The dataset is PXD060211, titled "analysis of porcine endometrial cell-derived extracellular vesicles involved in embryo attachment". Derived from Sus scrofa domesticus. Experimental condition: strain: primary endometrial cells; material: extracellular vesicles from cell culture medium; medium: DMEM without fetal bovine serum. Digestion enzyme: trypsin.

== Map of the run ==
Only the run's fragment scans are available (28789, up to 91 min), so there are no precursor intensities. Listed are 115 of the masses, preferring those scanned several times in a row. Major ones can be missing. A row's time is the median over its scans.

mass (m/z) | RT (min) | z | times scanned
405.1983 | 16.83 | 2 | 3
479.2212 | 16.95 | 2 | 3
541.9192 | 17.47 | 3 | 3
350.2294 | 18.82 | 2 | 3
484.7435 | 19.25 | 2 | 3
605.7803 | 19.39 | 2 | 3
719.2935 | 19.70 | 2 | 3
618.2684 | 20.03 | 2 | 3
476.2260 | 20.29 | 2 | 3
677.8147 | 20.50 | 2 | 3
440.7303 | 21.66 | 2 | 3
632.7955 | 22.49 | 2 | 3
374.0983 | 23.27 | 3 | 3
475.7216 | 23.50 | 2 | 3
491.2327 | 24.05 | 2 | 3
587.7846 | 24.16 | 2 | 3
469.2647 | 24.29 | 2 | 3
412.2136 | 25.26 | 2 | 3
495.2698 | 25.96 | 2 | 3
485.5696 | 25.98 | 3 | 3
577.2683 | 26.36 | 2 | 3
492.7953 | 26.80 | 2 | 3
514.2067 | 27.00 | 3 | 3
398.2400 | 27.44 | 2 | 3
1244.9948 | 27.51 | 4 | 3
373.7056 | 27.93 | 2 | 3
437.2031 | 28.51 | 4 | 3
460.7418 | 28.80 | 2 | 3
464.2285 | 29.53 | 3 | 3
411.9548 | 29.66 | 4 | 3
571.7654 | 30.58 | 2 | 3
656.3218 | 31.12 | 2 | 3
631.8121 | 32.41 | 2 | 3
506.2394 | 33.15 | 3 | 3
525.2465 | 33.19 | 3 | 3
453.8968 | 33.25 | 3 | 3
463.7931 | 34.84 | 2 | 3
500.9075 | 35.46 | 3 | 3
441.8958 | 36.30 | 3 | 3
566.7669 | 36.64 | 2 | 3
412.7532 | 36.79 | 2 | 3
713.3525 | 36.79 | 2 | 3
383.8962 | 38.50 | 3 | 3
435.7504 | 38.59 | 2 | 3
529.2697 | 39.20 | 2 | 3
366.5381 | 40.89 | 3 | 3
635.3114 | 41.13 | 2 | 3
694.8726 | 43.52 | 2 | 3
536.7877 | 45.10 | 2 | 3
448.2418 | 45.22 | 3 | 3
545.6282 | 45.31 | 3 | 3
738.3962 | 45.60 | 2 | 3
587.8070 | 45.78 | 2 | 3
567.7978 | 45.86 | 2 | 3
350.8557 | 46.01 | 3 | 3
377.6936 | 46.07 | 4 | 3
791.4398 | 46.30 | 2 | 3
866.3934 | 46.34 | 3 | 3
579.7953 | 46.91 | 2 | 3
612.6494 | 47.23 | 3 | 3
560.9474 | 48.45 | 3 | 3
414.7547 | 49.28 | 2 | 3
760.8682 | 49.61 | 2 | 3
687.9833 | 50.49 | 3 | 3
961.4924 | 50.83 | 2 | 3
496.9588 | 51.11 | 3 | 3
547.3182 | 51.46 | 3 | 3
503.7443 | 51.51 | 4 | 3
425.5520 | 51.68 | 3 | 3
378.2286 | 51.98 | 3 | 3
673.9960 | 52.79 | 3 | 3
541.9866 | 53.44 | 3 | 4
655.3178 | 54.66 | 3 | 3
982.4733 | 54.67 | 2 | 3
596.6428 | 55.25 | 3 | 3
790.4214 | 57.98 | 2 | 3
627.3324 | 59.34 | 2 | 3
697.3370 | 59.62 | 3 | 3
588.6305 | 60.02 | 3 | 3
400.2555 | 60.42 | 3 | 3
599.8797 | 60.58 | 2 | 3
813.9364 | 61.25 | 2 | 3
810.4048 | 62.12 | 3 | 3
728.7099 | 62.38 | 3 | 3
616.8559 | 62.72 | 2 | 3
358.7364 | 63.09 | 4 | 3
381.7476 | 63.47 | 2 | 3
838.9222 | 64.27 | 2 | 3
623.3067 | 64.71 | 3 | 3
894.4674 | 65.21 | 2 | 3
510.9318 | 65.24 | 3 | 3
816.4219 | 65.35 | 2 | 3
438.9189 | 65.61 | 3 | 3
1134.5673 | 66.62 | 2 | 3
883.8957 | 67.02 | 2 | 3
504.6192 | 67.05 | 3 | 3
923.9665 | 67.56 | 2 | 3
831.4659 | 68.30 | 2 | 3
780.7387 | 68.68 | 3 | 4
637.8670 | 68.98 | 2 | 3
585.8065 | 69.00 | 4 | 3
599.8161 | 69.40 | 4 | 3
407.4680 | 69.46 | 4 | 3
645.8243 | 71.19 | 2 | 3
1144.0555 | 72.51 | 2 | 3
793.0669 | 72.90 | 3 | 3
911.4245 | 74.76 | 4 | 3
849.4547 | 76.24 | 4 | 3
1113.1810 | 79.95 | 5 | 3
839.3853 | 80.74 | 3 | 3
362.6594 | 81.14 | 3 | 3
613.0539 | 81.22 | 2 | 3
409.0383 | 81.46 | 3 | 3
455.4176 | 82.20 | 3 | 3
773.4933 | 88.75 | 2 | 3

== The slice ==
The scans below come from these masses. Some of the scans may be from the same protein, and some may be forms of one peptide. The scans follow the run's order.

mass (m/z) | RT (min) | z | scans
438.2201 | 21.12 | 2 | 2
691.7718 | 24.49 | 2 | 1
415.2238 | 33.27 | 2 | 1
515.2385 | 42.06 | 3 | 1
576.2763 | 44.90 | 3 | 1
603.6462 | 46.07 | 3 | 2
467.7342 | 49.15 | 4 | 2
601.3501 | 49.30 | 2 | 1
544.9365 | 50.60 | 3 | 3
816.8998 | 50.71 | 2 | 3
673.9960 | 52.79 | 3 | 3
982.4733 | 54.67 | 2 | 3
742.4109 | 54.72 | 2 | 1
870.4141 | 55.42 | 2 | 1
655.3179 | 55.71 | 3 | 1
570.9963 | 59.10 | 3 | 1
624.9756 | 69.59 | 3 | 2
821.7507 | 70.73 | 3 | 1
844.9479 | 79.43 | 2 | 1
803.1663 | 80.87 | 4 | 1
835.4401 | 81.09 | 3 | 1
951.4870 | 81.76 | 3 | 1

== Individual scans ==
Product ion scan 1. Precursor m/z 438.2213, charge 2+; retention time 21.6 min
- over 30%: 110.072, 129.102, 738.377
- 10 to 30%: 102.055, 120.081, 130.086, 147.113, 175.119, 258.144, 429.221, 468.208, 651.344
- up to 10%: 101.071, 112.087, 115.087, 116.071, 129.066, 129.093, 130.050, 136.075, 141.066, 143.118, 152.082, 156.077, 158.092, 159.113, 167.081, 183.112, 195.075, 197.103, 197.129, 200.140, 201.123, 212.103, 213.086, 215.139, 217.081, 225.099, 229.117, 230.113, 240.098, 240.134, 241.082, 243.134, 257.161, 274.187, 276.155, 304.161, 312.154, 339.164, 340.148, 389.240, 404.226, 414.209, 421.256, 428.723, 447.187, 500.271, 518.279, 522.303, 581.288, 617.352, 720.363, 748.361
Peak annotations: 175.119: y1; 274.187: y2; 421.256: y3; 522.303: y4; 651.344: y5; 738.377: y6; 225.099: b2; 158.092: y1-NH3; 257.161: y2-NH3; 404.226: y3-NH3; 720.363: y6-H2O; 197.103: a2; 217.081: int. SE; 102.055: immonium E; 110.072: immonium H; 112.087: immonium R-NH3; 120.081: immonium F
Candidate peptides:
1. HSETFVR | 99%
Source protein: COP9 signalosome complex subunit 3 (A0A8D0W4W1)

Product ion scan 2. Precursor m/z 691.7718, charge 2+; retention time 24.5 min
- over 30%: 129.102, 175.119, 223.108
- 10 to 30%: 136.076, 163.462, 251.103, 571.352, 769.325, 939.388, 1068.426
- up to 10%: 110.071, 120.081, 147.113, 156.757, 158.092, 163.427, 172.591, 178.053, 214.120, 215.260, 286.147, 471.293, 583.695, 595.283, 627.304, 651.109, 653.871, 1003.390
Peak annotations: 175.119: y1; 595.283: y4; 769.325: y5; 1003.390: y7; 251.103: b2; 158.092: y1-NH3; 286.147: y2-NH3; 223.108: a2; 136.076: immonium Y
Candidate peptides:
1. SYESM[+15.9949]C[+71.0371]EYQR | 90%
Source protein: SPARC-related modular calcium-binding protein 1 isoform X1 (A0A480PM23)

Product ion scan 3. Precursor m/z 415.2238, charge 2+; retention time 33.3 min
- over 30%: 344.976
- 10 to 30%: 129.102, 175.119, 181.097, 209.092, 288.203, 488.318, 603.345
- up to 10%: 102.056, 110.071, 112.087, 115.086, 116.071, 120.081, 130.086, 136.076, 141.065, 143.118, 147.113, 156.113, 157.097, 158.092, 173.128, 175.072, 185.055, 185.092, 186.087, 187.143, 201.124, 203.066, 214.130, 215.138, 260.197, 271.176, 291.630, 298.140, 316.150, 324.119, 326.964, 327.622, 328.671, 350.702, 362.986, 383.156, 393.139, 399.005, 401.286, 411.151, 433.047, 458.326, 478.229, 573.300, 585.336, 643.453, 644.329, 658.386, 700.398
Peak annotations: 175.119: y1; 288.203: y2; 401.286: y3; 488.318: y4; 603.345: y5; 700.398: y6; 350.702: y6++; 158.092: y1-NH3; 271.176: y2-NH3; 585.336: y5-H2O; 209.092: b2-H2O; 324.119: b3-H2O; 411.151: b4-H2O; 102.056: a1; 298.140: int. DSI-H2O; 316.150: int. DSI; 112.087: immonium R-NH3
Candidate peptides:
1. EPDSILR | 99%
Source protein: Aspartate aminotransferase, cytoplasmic (GOT1, P00503)

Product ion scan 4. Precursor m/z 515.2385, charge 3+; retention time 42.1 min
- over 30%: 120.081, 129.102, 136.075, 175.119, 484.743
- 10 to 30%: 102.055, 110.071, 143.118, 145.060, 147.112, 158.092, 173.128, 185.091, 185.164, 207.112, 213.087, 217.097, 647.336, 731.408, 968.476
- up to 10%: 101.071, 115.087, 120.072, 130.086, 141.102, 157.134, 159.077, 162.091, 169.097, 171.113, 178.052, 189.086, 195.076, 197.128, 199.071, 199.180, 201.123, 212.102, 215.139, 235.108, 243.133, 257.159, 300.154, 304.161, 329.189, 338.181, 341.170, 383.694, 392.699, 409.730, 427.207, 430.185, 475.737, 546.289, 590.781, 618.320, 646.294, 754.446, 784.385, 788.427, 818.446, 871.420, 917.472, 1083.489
Peak annotations: 175.119: y1; 304.161: y2; 546.289: y4; 647.336: y5; 784.385: y6; 392.699: y6++; 871.420: y7; 968.476: y8; 484.743: y8++; 590.781: y10++; 235.108: b2; 158.092: y1-NH3; 383.694: y6-H2O++; 427.207: y7-H2O++; 475.737: y8-H2O++; 646.294: y11-H2O++; 217.097: b2-H2O; 207.112: a2; 185.091: int. PS; 197.128: int. TL-H2O; 213.087: int. PD; 215.139: int. TL; 243.133: int. LE; 102.055: immonium E; 110.071: immonium H; 120.081: immonium F
Candidate peptides:
1. FSEPDPSHTLEER | 99%
Source protein: SPARC-related modular calcium-binding protein 1 isoform X1 (A0A480PM23)

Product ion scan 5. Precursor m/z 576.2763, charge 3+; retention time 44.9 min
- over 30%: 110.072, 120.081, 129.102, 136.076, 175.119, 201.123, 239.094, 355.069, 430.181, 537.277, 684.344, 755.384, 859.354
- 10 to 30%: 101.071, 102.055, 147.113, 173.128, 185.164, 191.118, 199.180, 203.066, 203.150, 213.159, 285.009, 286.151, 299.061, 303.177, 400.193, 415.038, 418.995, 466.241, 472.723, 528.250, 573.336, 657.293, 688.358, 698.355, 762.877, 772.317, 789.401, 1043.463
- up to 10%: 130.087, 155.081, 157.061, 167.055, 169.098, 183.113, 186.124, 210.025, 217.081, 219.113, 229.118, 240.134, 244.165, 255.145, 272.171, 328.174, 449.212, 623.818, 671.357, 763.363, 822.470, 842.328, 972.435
Peak annotations: 175.119: y1; 303.177: y2; 466.241: y3; 537.277: y4; 684.344: y5; 755.384: y6; 698.355: y11++; 762.877: y12++; 203.066: b2; 859.354: b7; 430.181: b7++; 972.435: b8; 286.151: y2-NH3; 449.212: y3-NH3; 842.328: b7-NH3; 191.118: int. AF-CO; 201.123: int. DI-CO; 219.113: int. AF; 229.118: int. DI; 400.193: int. RQD; 528.250: int. QRQD; 101.071: immonium Q; 102.055: immonium E; 120.081: immonium F; 136.076: immonium Y
Candidate peptides:
1. SN[+0.9840]EQRQDIAFAYQR | 98%
Source protein: Annexin A2 (ANXA2, P19620)

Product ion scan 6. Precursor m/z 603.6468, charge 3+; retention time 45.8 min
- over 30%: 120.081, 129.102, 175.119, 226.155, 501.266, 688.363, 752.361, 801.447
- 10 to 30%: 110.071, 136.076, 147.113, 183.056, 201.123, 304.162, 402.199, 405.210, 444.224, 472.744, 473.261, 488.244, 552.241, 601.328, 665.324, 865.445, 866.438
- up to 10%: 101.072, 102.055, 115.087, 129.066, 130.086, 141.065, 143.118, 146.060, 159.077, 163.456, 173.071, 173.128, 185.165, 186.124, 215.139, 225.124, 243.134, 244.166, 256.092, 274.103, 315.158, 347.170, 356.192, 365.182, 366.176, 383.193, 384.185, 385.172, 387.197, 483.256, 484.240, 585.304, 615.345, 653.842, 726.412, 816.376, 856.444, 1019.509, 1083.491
Peak annotations: 175.119: y1; 304.162: y2; 405.210: y3; 552.241: y4; 665.324: y5; 752.361: y6; 865.445: y7; 186.124: b2; 402.199: b4; 501.266: b5; 726.412: b7; 472.744: b8++; 387.197: y3-H2O; 488.244: y4-CH4SO; 601.328: y5-CH4SO; 688.363: y6-CH4SO; 801.447: y7-CH4SO; 1019.509: y8-CH4SO; 384.185: b4-H2O; 385.172: b4-NH3; 483.256: b5-H2O; 484.240: b5-NH3; 256.092: int. GTD-H2O; 274.103: int. GTD; 444.224: int. PKW[+31.9898]; 102.055: immonium E
Candidate peptides:
1. KGTDVPKW[+31.9898]ISIM[+15.9949]TER | 90%
Source protein: Annexin A2 (ANXA2, P19620)

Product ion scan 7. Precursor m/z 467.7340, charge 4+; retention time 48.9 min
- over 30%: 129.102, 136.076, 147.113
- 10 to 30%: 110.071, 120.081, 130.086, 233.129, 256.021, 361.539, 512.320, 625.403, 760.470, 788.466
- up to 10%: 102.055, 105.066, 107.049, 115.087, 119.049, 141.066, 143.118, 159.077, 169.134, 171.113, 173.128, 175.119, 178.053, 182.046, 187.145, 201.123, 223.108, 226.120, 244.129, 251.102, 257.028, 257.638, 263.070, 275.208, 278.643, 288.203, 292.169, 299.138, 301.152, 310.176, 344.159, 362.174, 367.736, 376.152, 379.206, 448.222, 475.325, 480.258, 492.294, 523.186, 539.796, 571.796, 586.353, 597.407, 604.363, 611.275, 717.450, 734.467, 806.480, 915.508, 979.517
Peak annotations: 147.113: y1; 275.208: y2; 475.325: y4; 604.363: y5; 717.450: y6; 979.517: y8; 571.796: y9++; 292.169: b2; 129.102: y1-H2O; 130.086: y1-NH3; 586.353: y5-H2O; 539.796: y9-CH4SO++; 362.174: b3-NH3; 611.275: b5-H2O; 376.152: int. PYD; 523.186: int. PYDM[+15.9949]; 102.055: immonium E; 136.076: immonium Y
Candidate peptides:
1. YKSYSPYDM[+15.9949]LESIKK | 99%
Source protein: Annexin A2 (ANXA2, P19620)

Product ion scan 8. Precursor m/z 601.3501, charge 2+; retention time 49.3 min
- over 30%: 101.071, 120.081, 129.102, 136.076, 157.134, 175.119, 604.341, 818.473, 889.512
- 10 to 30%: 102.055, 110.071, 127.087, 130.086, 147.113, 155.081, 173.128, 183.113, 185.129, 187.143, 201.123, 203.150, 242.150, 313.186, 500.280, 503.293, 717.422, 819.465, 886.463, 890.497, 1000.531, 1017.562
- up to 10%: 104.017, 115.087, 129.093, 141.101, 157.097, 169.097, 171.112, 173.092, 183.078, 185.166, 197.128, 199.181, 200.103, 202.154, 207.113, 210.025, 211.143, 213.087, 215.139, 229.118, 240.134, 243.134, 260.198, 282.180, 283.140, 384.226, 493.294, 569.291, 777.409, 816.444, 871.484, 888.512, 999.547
Peak annotations: 175.119: y1; 503.293: y4; 604.341: y5; 717.422: y6; 818.473: y7; 889.512: y8; 1017.562: y9; 185.129: b2; 313.186: b3; 384.226: b4; 999.547: y9-H2O; 1000.531: y9-NH3; 500.280: y9-H2O++; 157.134: a2; 101.071: immonium Q
Candidate peptides:
1. ALQATLTSQLR | 99%
Source protein: Glypican-1 (A0A480Z1Y8)

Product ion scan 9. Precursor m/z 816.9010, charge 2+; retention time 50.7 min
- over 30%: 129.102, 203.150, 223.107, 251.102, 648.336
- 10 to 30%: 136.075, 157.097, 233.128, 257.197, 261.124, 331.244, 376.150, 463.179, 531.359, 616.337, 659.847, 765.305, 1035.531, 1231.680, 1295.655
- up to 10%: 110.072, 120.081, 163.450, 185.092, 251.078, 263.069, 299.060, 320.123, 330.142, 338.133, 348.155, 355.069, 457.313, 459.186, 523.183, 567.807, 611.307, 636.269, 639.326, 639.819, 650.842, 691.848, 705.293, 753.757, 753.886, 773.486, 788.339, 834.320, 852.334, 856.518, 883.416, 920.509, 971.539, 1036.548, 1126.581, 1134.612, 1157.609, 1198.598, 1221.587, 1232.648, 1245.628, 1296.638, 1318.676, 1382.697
Peak annotations: 531.359: y4; 773.486: y6; 920.509: y7; 1035.531: y8; 1198.598: y9; 1295.655: y10; 648.336: y10++; 1382.697: y11; 691.848: y11++; 251.102: b2; 338.133: b3; 129.102: y1-H2O; 856.518: y7-CH4SO; 971.539: y8-CH4SO; 639.326: y10-H2O++; 639.819: y10-NH3++; 659.847: y11-CH4SO++; 320.123: b3-H2O; 223.107: a2; 157.097: int. SP-CO; 185.092: int. SP; 233.128: int. PY-CO; 261.124: int. PY; 263.069: int. DM[+15.9949]; 348.155: int. YSP; 376.150: int. PYD; 463.179: int. SPYD; 523.183: int. PYDM[+15.9949]; 636.269: int. PYDM[+15.9949]L; 136.075: immonium Y
Candidate peptides:
1. SYSPYDM[+15.9949]LESIK[+56.0262]K | 60%
2. SYSPYDM[+15.9949]LESIKK[+56.0262] | 5%
The fragments leave the site open.
Source protein: Annexin A2 (ANXA2, P19620), if the peptide is right

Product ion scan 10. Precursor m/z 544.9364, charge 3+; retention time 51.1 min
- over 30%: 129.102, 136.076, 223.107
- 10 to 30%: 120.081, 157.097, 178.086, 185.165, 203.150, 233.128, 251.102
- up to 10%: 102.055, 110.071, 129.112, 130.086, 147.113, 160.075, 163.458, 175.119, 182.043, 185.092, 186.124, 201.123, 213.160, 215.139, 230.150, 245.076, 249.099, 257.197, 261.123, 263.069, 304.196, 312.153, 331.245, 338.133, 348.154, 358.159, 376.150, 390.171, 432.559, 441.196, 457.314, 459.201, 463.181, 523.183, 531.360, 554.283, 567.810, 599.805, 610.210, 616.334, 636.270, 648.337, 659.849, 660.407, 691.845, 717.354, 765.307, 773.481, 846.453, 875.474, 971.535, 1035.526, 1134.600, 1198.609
Peak annotations: 147.113: y1; 531.360: y4; 773.481: y6; 1035.526: y8; 1198.609: y9; 599.805: y9++; 648.337: y10++; 432.559: y10+++; 691.845: y11++; 251.102: b2; 338.133: b3; 129.102: y1-H2O; 130.086: y1-NH3; 971.535: y8-CH4SO; 1134.600: y9-CH4SO; 567.810: y9-CH4SO++; 616.334: y10-CH4SO++; 659.849: y11-CH4SO++; 223.107: a2; 157.097: int. SP-CO; 185.092: int. SP; 201.123: int. SI; 233.128: int. PY-CO; 261.123: int. PY; 263.069: int. DM[+15.9949]; 348.154: int. YSP; 376.150: int. PYD; 390.171: int. M[+15.9949]LE; 463.181: int. SPYD; 523.183: int. PYDM[+15.9949]; 636.270: int. PYDM[+15.9949]L; 765.307: int. PYDM[+15.9949]LE; 102.055: immonium E; 136.076: immonium Y
Candidate peptides:
1. SYSPYDM[+15.9949]LESIK[+56.0262]K | 25%
Source protein: Annexin A2 (ANXA2, P19620), if the peptide is right

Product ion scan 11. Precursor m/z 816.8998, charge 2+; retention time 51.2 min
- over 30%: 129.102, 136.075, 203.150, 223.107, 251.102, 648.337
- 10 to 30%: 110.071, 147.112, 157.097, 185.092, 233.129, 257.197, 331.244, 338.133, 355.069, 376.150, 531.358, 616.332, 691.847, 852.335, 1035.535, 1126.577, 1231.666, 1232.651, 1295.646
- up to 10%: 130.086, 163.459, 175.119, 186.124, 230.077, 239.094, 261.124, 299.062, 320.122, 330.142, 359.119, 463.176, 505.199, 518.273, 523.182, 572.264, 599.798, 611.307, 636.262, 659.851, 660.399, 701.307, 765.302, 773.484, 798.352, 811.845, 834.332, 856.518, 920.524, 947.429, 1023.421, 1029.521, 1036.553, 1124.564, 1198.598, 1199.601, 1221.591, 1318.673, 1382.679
Peak annotations: no ion series assigned
Candidate peptides: no confident match

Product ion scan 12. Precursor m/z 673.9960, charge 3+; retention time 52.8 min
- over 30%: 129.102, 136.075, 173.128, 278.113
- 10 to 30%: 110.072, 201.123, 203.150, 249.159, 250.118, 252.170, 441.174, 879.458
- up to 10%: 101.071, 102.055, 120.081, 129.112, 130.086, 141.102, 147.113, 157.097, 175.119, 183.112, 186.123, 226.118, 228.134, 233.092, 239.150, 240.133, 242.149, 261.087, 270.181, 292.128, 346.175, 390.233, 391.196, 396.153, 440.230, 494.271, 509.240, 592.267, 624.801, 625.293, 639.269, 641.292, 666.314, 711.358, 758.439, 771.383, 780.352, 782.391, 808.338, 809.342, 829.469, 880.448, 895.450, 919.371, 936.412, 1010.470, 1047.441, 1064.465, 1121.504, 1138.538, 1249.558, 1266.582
Peak annotations: no ion series assigned
Candidate peptides: unknown

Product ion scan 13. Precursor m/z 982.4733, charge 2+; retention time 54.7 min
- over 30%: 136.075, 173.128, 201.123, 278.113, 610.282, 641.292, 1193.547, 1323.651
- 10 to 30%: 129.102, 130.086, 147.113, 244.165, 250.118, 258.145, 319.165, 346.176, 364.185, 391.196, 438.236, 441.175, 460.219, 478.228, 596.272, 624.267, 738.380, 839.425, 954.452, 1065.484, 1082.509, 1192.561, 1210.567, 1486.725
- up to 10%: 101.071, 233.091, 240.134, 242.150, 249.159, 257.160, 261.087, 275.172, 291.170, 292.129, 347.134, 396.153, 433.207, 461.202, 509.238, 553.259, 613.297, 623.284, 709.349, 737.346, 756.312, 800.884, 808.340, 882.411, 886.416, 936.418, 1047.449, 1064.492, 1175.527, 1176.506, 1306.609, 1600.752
Peak annotations: 147.113: y1; 275.172: y2; 438.236: y3; 553.259: y4; 610.282: y5; 738.380: y6; 839.425: y7; 954.452: y8; 1082.509: y9; 1210.567: y10; 1323.651: y11; 1486.725: y12; 1600.752: y13; 800.884: y13++; 882.411: y14++; 201.123: b2; 364.185: b3; 478.228: b4; 641.292: b5; 129.102: y1-H2O; 130.086: y1-NH3; 257.160: y2-H2O; 258.145: y2-NH3; 1064.492: y9-H2O; 1065.484: y9-NH3; 1192.561: y10-H2O; 1193.547: y10-NH3; 346.176: b3-H2O; 460.219: b4-H2O; 461.202: b4-NH3; 623.284: b5-H2O; 624.267: b5-NH3; 737.346: b6-NH3; 173.128: a2; 613.297: a5; 242.150: int. IQ; 250.118: int. YN-CO; 278.113: int. YN; 292.129: int. YQ; 391.196: int. LYN; 441.175: int. YNY; 101.071: immonium Q; 136.075: immonium Y
Candidate peptides:
1. SLYNYIQQDTKGDYQK | 99%
Source protein: Annexin A2 (ANXA2, P19620)

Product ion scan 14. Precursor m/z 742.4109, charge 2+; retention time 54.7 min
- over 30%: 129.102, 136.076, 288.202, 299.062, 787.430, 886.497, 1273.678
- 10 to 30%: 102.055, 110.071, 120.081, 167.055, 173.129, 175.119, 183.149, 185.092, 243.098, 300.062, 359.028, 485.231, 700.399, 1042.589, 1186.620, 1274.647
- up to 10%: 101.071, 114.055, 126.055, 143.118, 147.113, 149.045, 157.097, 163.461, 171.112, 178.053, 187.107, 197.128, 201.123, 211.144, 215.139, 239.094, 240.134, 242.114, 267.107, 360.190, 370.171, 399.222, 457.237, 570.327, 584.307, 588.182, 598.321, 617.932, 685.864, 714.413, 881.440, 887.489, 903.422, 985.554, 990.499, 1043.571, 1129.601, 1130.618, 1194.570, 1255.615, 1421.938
Peak annotations: 175.119: y1; 288.202: y2; 700.399: y6; 787.430: y7; 886.497: y8; 985.554: y9; 1042.589: y10; 1273.678: y13; 685.864: y14++; 211.144: b2; 598.321: b7; 183.149: a2; 570.327: a7; 129.102: int. GV-CO; 157.097: int. GV; 173.129: int. TV-CO; 185.092: int. PS; 187.107: int. VS; 201.123: int. TV; 242.114: int. PSG; 485.231: int. PSGSGV
Candidate peptides:
1. LPSGSGVVSPTVDIR | 99%
Source protein: AHNAK nucleoprotein (AHNAK, A0ABB5UP96)

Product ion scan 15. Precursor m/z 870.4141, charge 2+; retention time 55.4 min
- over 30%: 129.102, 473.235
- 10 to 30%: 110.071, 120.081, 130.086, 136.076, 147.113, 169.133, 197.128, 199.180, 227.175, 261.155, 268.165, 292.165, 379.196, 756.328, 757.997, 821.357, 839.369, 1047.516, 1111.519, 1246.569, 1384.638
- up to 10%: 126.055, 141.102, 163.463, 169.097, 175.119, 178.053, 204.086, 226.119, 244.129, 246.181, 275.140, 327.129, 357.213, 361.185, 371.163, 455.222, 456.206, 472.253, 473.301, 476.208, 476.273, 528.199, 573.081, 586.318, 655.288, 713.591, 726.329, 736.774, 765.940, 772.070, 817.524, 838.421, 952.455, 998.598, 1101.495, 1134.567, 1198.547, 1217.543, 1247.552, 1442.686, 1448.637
Against scan 7, this peptide measures about 128.09 Da lighter. The peaks in common include that scan's b2 and y1. Moved by the same mass: scan 7's y5 to 476.273 (y4 here).
Peak annotations: 147.113: y1; 476.273: y4; 1111.519: y9; 1198.547: y10; 1448.637: y12; 292.165: b2; 379.196: b3; 129.102: y1-H2O; 130.086: y1-NH3; 1134.567: y10-CH4SO; 275.140: b2-NH3; 361.185: b3-H2O; 1246.569: b10-H2O; 1247.552: b10-NH3; 136.076: immonium Y
Candidate peptides:
1. YKSYSPYDM[+15.9949]LESIK | 90%
Source protein: Annexin A2 (ANXA2, P19620)

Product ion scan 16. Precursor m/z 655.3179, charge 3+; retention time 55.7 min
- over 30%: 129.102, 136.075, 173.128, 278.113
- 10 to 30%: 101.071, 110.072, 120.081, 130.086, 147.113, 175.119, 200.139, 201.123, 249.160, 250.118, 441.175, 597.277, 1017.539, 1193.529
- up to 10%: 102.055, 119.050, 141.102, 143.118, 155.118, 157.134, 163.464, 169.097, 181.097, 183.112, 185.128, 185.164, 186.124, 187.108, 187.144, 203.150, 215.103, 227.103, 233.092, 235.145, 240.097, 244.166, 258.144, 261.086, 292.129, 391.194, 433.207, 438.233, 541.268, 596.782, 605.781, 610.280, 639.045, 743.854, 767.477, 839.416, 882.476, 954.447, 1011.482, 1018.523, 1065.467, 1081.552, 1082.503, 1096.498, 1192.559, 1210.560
Same neutral mass as scan 13, at another charge. The peaks in common include scan 13's b2, y1, y3, y5, y7, y8, y9 and y10.
Peak annotations: 147.113: y1; 438.233: y3; 610.280: y5; 839.416: y7; 954.447: y8; 1082.503: y9; 1210.560: y10; 605.781: y10++; 743.854: y12++; 201.123: b2; 129.102: y1-H2O; 130.086: y1-NH3; 258.144: y2-NH3; 1065.467: y9-NH3; 1192.559: y10-H2O; 1193.529: y10-NH3; 596.782: y10-H2O++; 597.277: y10-NH3++; 183.112: b2-H2O; 173.128: a2; 186.124: int. KG; 250.118: int. YN-CO; 278.113: int. YN; 292.129: int. YQ; 391.194: int. LYN; 441.175: int. YNY; 101.071: immonium Q; 136.075: immonium Y
Candidate peptides:
1. SLYNYIQQDTKGDYQK | 99%
Source protein: Annexin A2 (ANXA2, P19620)

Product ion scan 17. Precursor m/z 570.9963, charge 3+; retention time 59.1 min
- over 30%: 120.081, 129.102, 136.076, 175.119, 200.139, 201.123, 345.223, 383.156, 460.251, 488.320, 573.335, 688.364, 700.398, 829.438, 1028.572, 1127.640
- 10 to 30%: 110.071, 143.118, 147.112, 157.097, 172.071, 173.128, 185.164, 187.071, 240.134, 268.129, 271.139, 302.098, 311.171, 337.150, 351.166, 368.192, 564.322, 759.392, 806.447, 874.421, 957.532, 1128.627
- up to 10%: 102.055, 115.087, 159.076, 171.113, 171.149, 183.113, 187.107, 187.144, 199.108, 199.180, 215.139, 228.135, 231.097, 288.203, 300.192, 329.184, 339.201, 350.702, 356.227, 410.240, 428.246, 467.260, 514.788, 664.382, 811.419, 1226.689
Against scan 3, this peptide measures about 881.53 Da heavier. Shared peaks include that scan's y1, y2, y4, y6 and y6++.
Peak annotations: 175.119: y1; 288.203: y2; 488.320: y4; 700.398: y6; 350.702: y6++; 829.438: y7; 957.532: y8; 1028.572: y9; 514.788: y9++; 1127.640: y10; 564.322: y10++; 664.382: y12++; 806.447: y15++; 157.097: b2; 271.139: b3; 467.260: b5-H2O; 129.102: a2; 143.118: int. VA-CO; 171.113: int. VA; 172.071: int. GN; 173.128: int. TV-CO; 183.113: int. TV-H2O; 187.144: int. LT-CO; 200.139: int. AK; 201.123: int. TV; 215.139: int. LT; 228.135: int. NL; 300.192: int. TVV; 311.171: int. NLT-H2O; 329.184: int. NLT; 428.246: int. NLTV; 102.055: immonium E
Candidate peptides:
1. VGNLTVVAKEPDSILR | 99%
Source protein: Aspartate aminotransferase, cytoplasmic (GOT1, P00503)

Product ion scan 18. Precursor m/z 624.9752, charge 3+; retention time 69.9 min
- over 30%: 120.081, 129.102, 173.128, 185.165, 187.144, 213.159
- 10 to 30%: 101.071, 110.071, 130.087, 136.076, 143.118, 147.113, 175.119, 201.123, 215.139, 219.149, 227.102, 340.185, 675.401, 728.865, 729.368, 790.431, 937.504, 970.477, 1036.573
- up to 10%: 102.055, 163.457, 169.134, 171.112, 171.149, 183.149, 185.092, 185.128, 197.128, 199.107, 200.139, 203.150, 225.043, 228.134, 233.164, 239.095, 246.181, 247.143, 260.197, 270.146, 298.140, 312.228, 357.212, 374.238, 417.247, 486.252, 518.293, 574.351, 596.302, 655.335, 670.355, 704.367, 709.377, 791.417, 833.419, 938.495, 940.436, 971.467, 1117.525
Peak annotations: 147.113: y1; 246.181: y2; 417.247: y4; 518.293: y5; 704.367: y6; 833.419: y7; 970.477: y8; 728.865: y12++; 215.139: b2; 129.102: y1-H2O; 130.087: y1-NH3; 197.128: b2-H2O; 187.144: a2; 340.185: int. PEL; 102.055: immonium E; 110.071: immonium H; 120.081: immonium F; 729.368: y12++ 13C
Candidate peptides:
1. TLSDPELFHEWTGNVK | 99%
Source protein: Aspartate aminotransferase, cytoplasmic (GOT1, P00503)

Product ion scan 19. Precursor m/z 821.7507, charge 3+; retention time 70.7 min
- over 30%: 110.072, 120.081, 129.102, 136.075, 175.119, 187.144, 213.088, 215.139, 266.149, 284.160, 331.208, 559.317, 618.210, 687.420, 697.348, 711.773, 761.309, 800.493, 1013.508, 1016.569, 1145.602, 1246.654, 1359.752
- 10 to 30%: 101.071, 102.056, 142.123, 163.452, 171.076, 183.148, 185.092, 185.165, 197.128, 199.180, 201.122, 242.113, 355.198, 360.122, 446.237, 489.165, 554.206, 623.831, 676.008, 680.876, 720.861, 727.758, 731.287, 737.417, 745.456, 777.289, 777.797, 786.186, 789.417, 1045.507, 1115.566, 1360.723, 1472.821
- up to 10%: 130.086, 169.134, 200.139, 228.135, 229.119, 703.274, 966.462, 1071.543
Peak annotations: 175.119: y1; 331.208: y3; 446.237: y4; 559.317: y5; 687.420: y6; 800.493: y7; 1016.569: y9; 1145.602: y10; 1246.654: y11; 623.831: y11++; 1359.752: y12; 1472.821: y13; 1045.507: y18++; 215.139: b2; 197.128: b2-H2O; 284.160: b3-H2O; 355.198: b4-H2O; 187.144: a2; 185.092: int. PD-CO; 201.122: int. LD-CO; 213.088: int. PD; 229.119: int. LD; 360.122: int. PDM[+15.9949]; 489.165: int. PDM[+15.9949]E; 731.287: int. PDM[+15.9949]EEI; 102.056: immonium E
Candidate peptides:
1. ITSAPDM[+15.9949]EEILTESEIKLDGVR as its M+1 isotope | 98%
Source protein: Translin-associated protein X (TSNAX, A0A8D0W1X2)

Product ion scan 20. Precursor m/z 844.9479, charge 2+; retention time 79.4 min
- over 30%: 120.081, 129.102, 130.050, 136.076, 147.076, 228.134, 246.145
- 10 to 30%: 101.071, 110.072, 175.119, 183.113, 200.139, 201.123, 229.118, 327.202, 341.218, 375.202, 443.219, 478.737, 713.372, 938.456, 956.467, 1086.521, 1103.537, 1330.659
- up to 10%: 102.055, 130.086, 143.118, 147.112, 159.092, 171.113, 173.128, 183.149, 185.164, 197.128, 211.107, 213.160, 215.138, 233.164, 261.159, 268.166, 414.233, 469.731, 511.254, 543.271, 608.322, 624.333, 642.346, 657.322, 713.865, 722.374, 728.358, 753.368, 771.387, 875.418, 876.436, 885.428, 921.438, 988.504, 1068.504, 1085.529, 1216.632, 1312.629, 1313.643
Peak annotations: 147.076: y1; 246.145: y2; 229.118: b2; 414.233: b4; 642.346: b6; 771.387: b7; 885.428: b8; 443.219: b8++; 956.467: b9; 478.737: b9++; 1103.537: b10; 1330.659: b12; 722.374: b13++; 130.050: y1-NH3; 228.134: y2-H2O; 341.218: y3-H2O; 211.107: b2-H2O; 511.254: b5-H2O; 624.333: b6-H2O; 938.456: b9-H2O; 469.731: b9-H2O++; 1085.529: b10-H2O; 543.271: b10-H2O++; 1313.643: b12-NH3; 657.322: b12-NH3++; 713.372: b13-H2O++; 713.865: b13-NH3++; 102.055: a1; 201.123: a2; 185.164: int. LV-CO; 213.160: int. LV; 233.164: int. FL-CO; 261.159: int. FL; 327.202: int. NLV; 375.202: int. FLN; 101.071: immonium Q; 120.081: immonium F
Candidate peptides:
1. EVKGDLENAFLNLVQ | 99%
Source protein: Annexin A2 (ANXA2, P19620)

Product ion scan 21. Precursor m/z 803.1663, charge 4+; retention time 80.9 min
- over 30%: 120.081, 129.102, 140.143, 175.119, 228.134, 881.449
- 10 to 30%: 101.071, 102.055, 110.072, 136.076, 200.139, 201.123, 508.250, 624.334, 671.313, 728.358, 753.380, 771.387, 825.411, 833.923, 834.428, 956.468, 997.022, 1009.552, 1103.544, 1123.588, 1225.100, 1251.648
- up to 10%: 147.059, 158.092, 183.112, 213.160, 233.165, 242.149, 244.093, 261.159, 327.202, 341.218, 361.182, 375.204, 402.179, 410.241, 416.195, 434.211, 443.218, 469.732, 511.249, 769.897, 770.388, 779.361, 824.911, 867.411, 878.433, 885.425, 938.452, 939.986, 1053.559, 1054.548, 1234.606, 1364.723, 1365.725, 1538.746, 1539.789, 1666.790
Peak annotations: 175.119: y1; 361.182: y3; 508.250: y4; 671.313: y5; 881.449: y7; 1009.552: y8; 1123.588: y9; 375.204: y9+++; 1251.648: y10; 1364.723: y11; 769.897: y12++; 833.923: y13++; 997.022: y16++; 1053.559: y17++; 771.387: b7; 885.425: b8; 443.218: b8++; 956.468: b9; 1103.544: b10; 158.092: y1-NH3; 824.911: y13-H2O++; 825.411: y13-NH3++; 511.249: b5-H2O; 624.334: b6-H2O; 753.380: b7-H2O; 867.411: b8-H2O; 434.211: b8-H2O++; 938.452: b9-H2O; 469.732: b9-H2O++; 102.055: a1; 201.123: a2; 200.139: int. LN-CO; 213.160: int. LV; 228.134: int. LN; 233.165: int. FL-CO; 242.149: int. IQ; 244.093: int. EN; 261.159: int. FL; 327.202: int. NLV; 341.218: int. LNL; 402.179: int. VQC[+71.0371]; 416.195: int. QC[+71.0371]I; 101.071: immonium Q; 120.081: immonium F; 136.076: immonium Y; 834.428: y13++ 13C; 1365.725: y11 13C
Candidate peptides:
1. EVKGDLENAFLNLVQC[+71.0371]IQNKPLYFADR as its M+1 isotope | 90%
Source protein: Annexin A2 (ANXA2, P19620)

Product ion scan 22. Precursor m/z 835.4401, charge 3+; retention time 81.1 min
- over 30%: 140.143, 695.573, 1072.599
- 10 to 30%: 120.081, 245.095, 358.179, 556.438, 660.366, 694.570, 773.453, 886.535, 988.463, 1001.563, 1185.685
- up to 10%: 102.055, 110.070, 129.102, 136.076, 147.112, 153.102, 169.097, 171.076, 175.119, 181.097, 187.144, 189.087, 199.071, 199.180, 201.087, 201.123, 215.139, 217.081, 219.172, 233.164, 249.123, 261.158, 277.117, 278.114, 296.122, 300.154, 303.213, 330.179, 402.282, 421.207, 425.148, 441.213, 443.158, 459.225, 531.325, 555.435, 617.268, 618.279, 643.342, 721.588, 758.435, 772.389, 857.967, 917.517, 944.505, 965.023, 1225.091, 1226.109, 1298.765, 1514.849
Peak annotations: 147.112: y1; 303.213: y2; 402.282: y3; 531.325: y4; 660.366: y5; 773.453: y6; 886.535: y7; 1001.563: y8; 1072.599: y9; 1185.685: y10; 1298.765: y11; 1514.849: y13; 857.967: y15++; 965.023: y17++; 217.081: b2; 988.463: b9; 129.102: y1-H2O; 643.342: y5-NH3; 199.071: b2-H2O; 296.122: b3-H2O; 443.158: b4-H2O; 102.055: a1; 189.087: a2; 300.154: int. LAD; 358.179: int. PM[+15.9949]I; 459.225: int. PM[+15.9949]IT
Candidate peptides:
1. ESPM[+15.9949]ITLAESELLADILEEVRK as its M+2 isotope | 99%
Source protein: Trans-1,2-dihydrobenzene-1,2-diol dehydrogenase (DHDH, Q9TV69)

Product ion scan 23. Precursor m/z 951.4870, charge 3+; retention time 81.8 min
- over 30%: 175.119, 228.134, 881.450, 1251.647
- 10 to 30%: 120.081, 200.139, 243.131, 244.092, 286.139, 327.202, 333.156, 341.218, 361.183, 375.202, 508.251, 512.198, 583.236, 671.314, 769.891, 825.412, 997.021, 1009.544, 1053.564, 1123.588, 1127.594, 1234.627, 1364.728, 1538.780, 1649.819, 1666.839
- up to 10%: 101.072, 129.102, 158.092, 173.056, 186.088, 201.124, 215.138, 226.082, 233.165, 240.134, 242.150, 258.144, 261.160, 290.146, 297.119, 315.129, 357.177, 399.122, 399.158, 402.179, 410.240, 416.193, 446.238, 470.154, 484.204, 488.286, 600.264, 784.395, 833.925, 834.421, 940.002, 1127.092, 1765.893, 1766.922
Peak annotations: 175.119: y1; 290.146: y2; 361.183: y3; 508.251: y4; 671.314: y5; 784.395: y6; 881.450: y7; 1009.544: y8; 1123.588: y9; 1251.647: y10; 1364.728: y11; 1538.780: y12; 769.891: y12++; 1666.839: y13; 833.925: y13++; 1765.893: y14; 940.002: y15++; 997.021: y16++; 1053.564: y17++; 1127.092: y18++; 173.056: b2; 286.139: b3; 600.264: b6; 158.092: y1-NH3; 1234.627: y10-NH3; 1649.819: y13-NH3; 825.412: y13-NH3++; 512.198: b5-NH3; 583.236: b6-NH3; 258.144: a3; 186.088: int. NA; 200.139: int. LN-CO; 215.138: int. LE-CO; 226.082: int. EN-H2O; 228.134: int. LN; 233.165: int. FL-CO; 242.150: int. IQ; 243.131: int. LE; 244.092: int. EN; 261.160: int. FL; 297.119: int. ENA-H2O; 315.129: int. ENA; 327.202: int. NLV; 333.156: int. NAF; 341.218: int. LNL; 357.177: int. LEN; 375.202: int. FLN; 402.179: int. VQC[+71.0371]; 416.193: int. QC[+71.0371]I; 446.238: int. NAFL; 488.286: int. FLNL; 101.072: immonium Q; 120.081: immonium F; 834.421: y13++ 13C; 1127.594: y18++ 13C
Candidate peptides:
1. GDLENAFLNLVQC[+71.0371]IQNKPLYFADR | 90%
Source protein: Annexin A2 (ANXA2, P19620)

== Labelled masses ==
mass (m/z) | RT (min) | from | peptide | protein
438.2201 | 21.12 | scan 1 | HSETFVR | COP9 signalosome complex subunit 3 (A0A8D0W4W1)
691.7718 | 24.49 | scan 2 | SYESM[+15.9949]C[+71.0371]EYQR | SPARC-related modular calcium-binding protein 1 isoform X1 (A0A480PM23)
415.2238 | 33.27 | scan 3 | EPDSILR | GOT1
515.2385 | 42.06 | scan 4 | FSEPDPSHTLEER | SPARC-related modular calcium-binding protein 1 isoform X1 (A0A480PM23)
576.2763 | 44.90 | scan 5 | SN[+0.9840]EQRQDIAFAYQR | ANXA2
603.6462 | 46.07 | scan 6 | KGTDVPKW[+31.9898]ISIM[+15.9949]TER | ANXA2
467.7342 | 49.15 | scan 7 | YKSYSPYDM[+15.9949]LESIKK | ANXA2
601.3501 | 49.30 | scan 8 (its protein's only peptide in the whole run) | ALQATLTSQLR | Glypican-1 (A0A480Z1Y8) (rests on one peptide)
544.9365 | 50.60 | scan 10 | SYSPYDM[+15.9949]LESIK[+56.0262]K (only a guess) | ANXA2, if the peptide is right
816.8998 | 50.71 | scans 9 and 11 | SYSPYDM[+15.9949]LESIK[+56.0262]K (uncertain) | ANXA2, if the peptide is right
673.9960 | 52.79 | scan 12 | unlabelled | -
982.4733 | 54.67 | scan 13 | SLYNYIQQDTKGDYQK | ANXA2
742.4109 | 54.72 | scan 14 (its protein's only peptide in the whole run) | LPSGSGVVSPTVDIR | AHNAK (rests on one peptide)
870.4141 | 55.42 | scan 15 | YKSYSPYDM[+15.9949]LESIK | ANXA2
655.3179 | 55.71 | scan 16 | SLYNYIQQDTKGDYQK | ANXA2
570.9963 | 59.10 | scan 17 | VGNLTVVAKEPDSILR | GOT1
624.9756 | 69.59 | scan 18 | TLSDPELFHEWTGNVK | GOT1
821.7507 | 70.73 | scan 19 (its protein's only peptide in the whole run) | ITSAPDM[+15.9949]EEILTESEIKLDGVR as its M+1 isotope | TSNAX (rests on one peptide)
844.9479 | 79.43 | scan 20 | EVKGDLENAFLNLVQ | ANXA2
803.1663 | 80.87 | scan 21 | EVKGDLENAFLNLVQC[+71.0371]IQNKPLYFADR as its M+1 isotope | ANXA2
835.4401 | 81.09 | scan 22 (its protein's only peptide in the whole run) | ESPM[+15.9949]ITLAESELLADILEEVRK as its M+2 isotope | DHDH (rests on one peptide)
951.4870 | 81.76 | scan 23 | GDLENAFLNLVQC[+71.0371]IQNKPLYFADR | ANXA2

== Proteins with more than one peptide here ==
- Scans 2 and 4: 2 peptides of SPARC-related modular calcium-binding protein 1 isoform X1 (A0A480PM23). These scans cover residues 147-156 and 446-458 of its 531 residues.
- Scans 3, 17 and 18: 3 peptides of Aspartate aminotransferase, cytoplasmic (GOT1, P00503). These scans cover residues 268-283 and 310-325 of its 413 residues.
- Scans 5, 6, 7, 13, 15, 16, 20, 21 and 23: 8 peptides of Annexin A2 (ANXA2, P19620). These scans cover residues 64-77, 206-220, 232-273 and 314-329 of its 339 residues. Scans 9 and 10 may belong here too.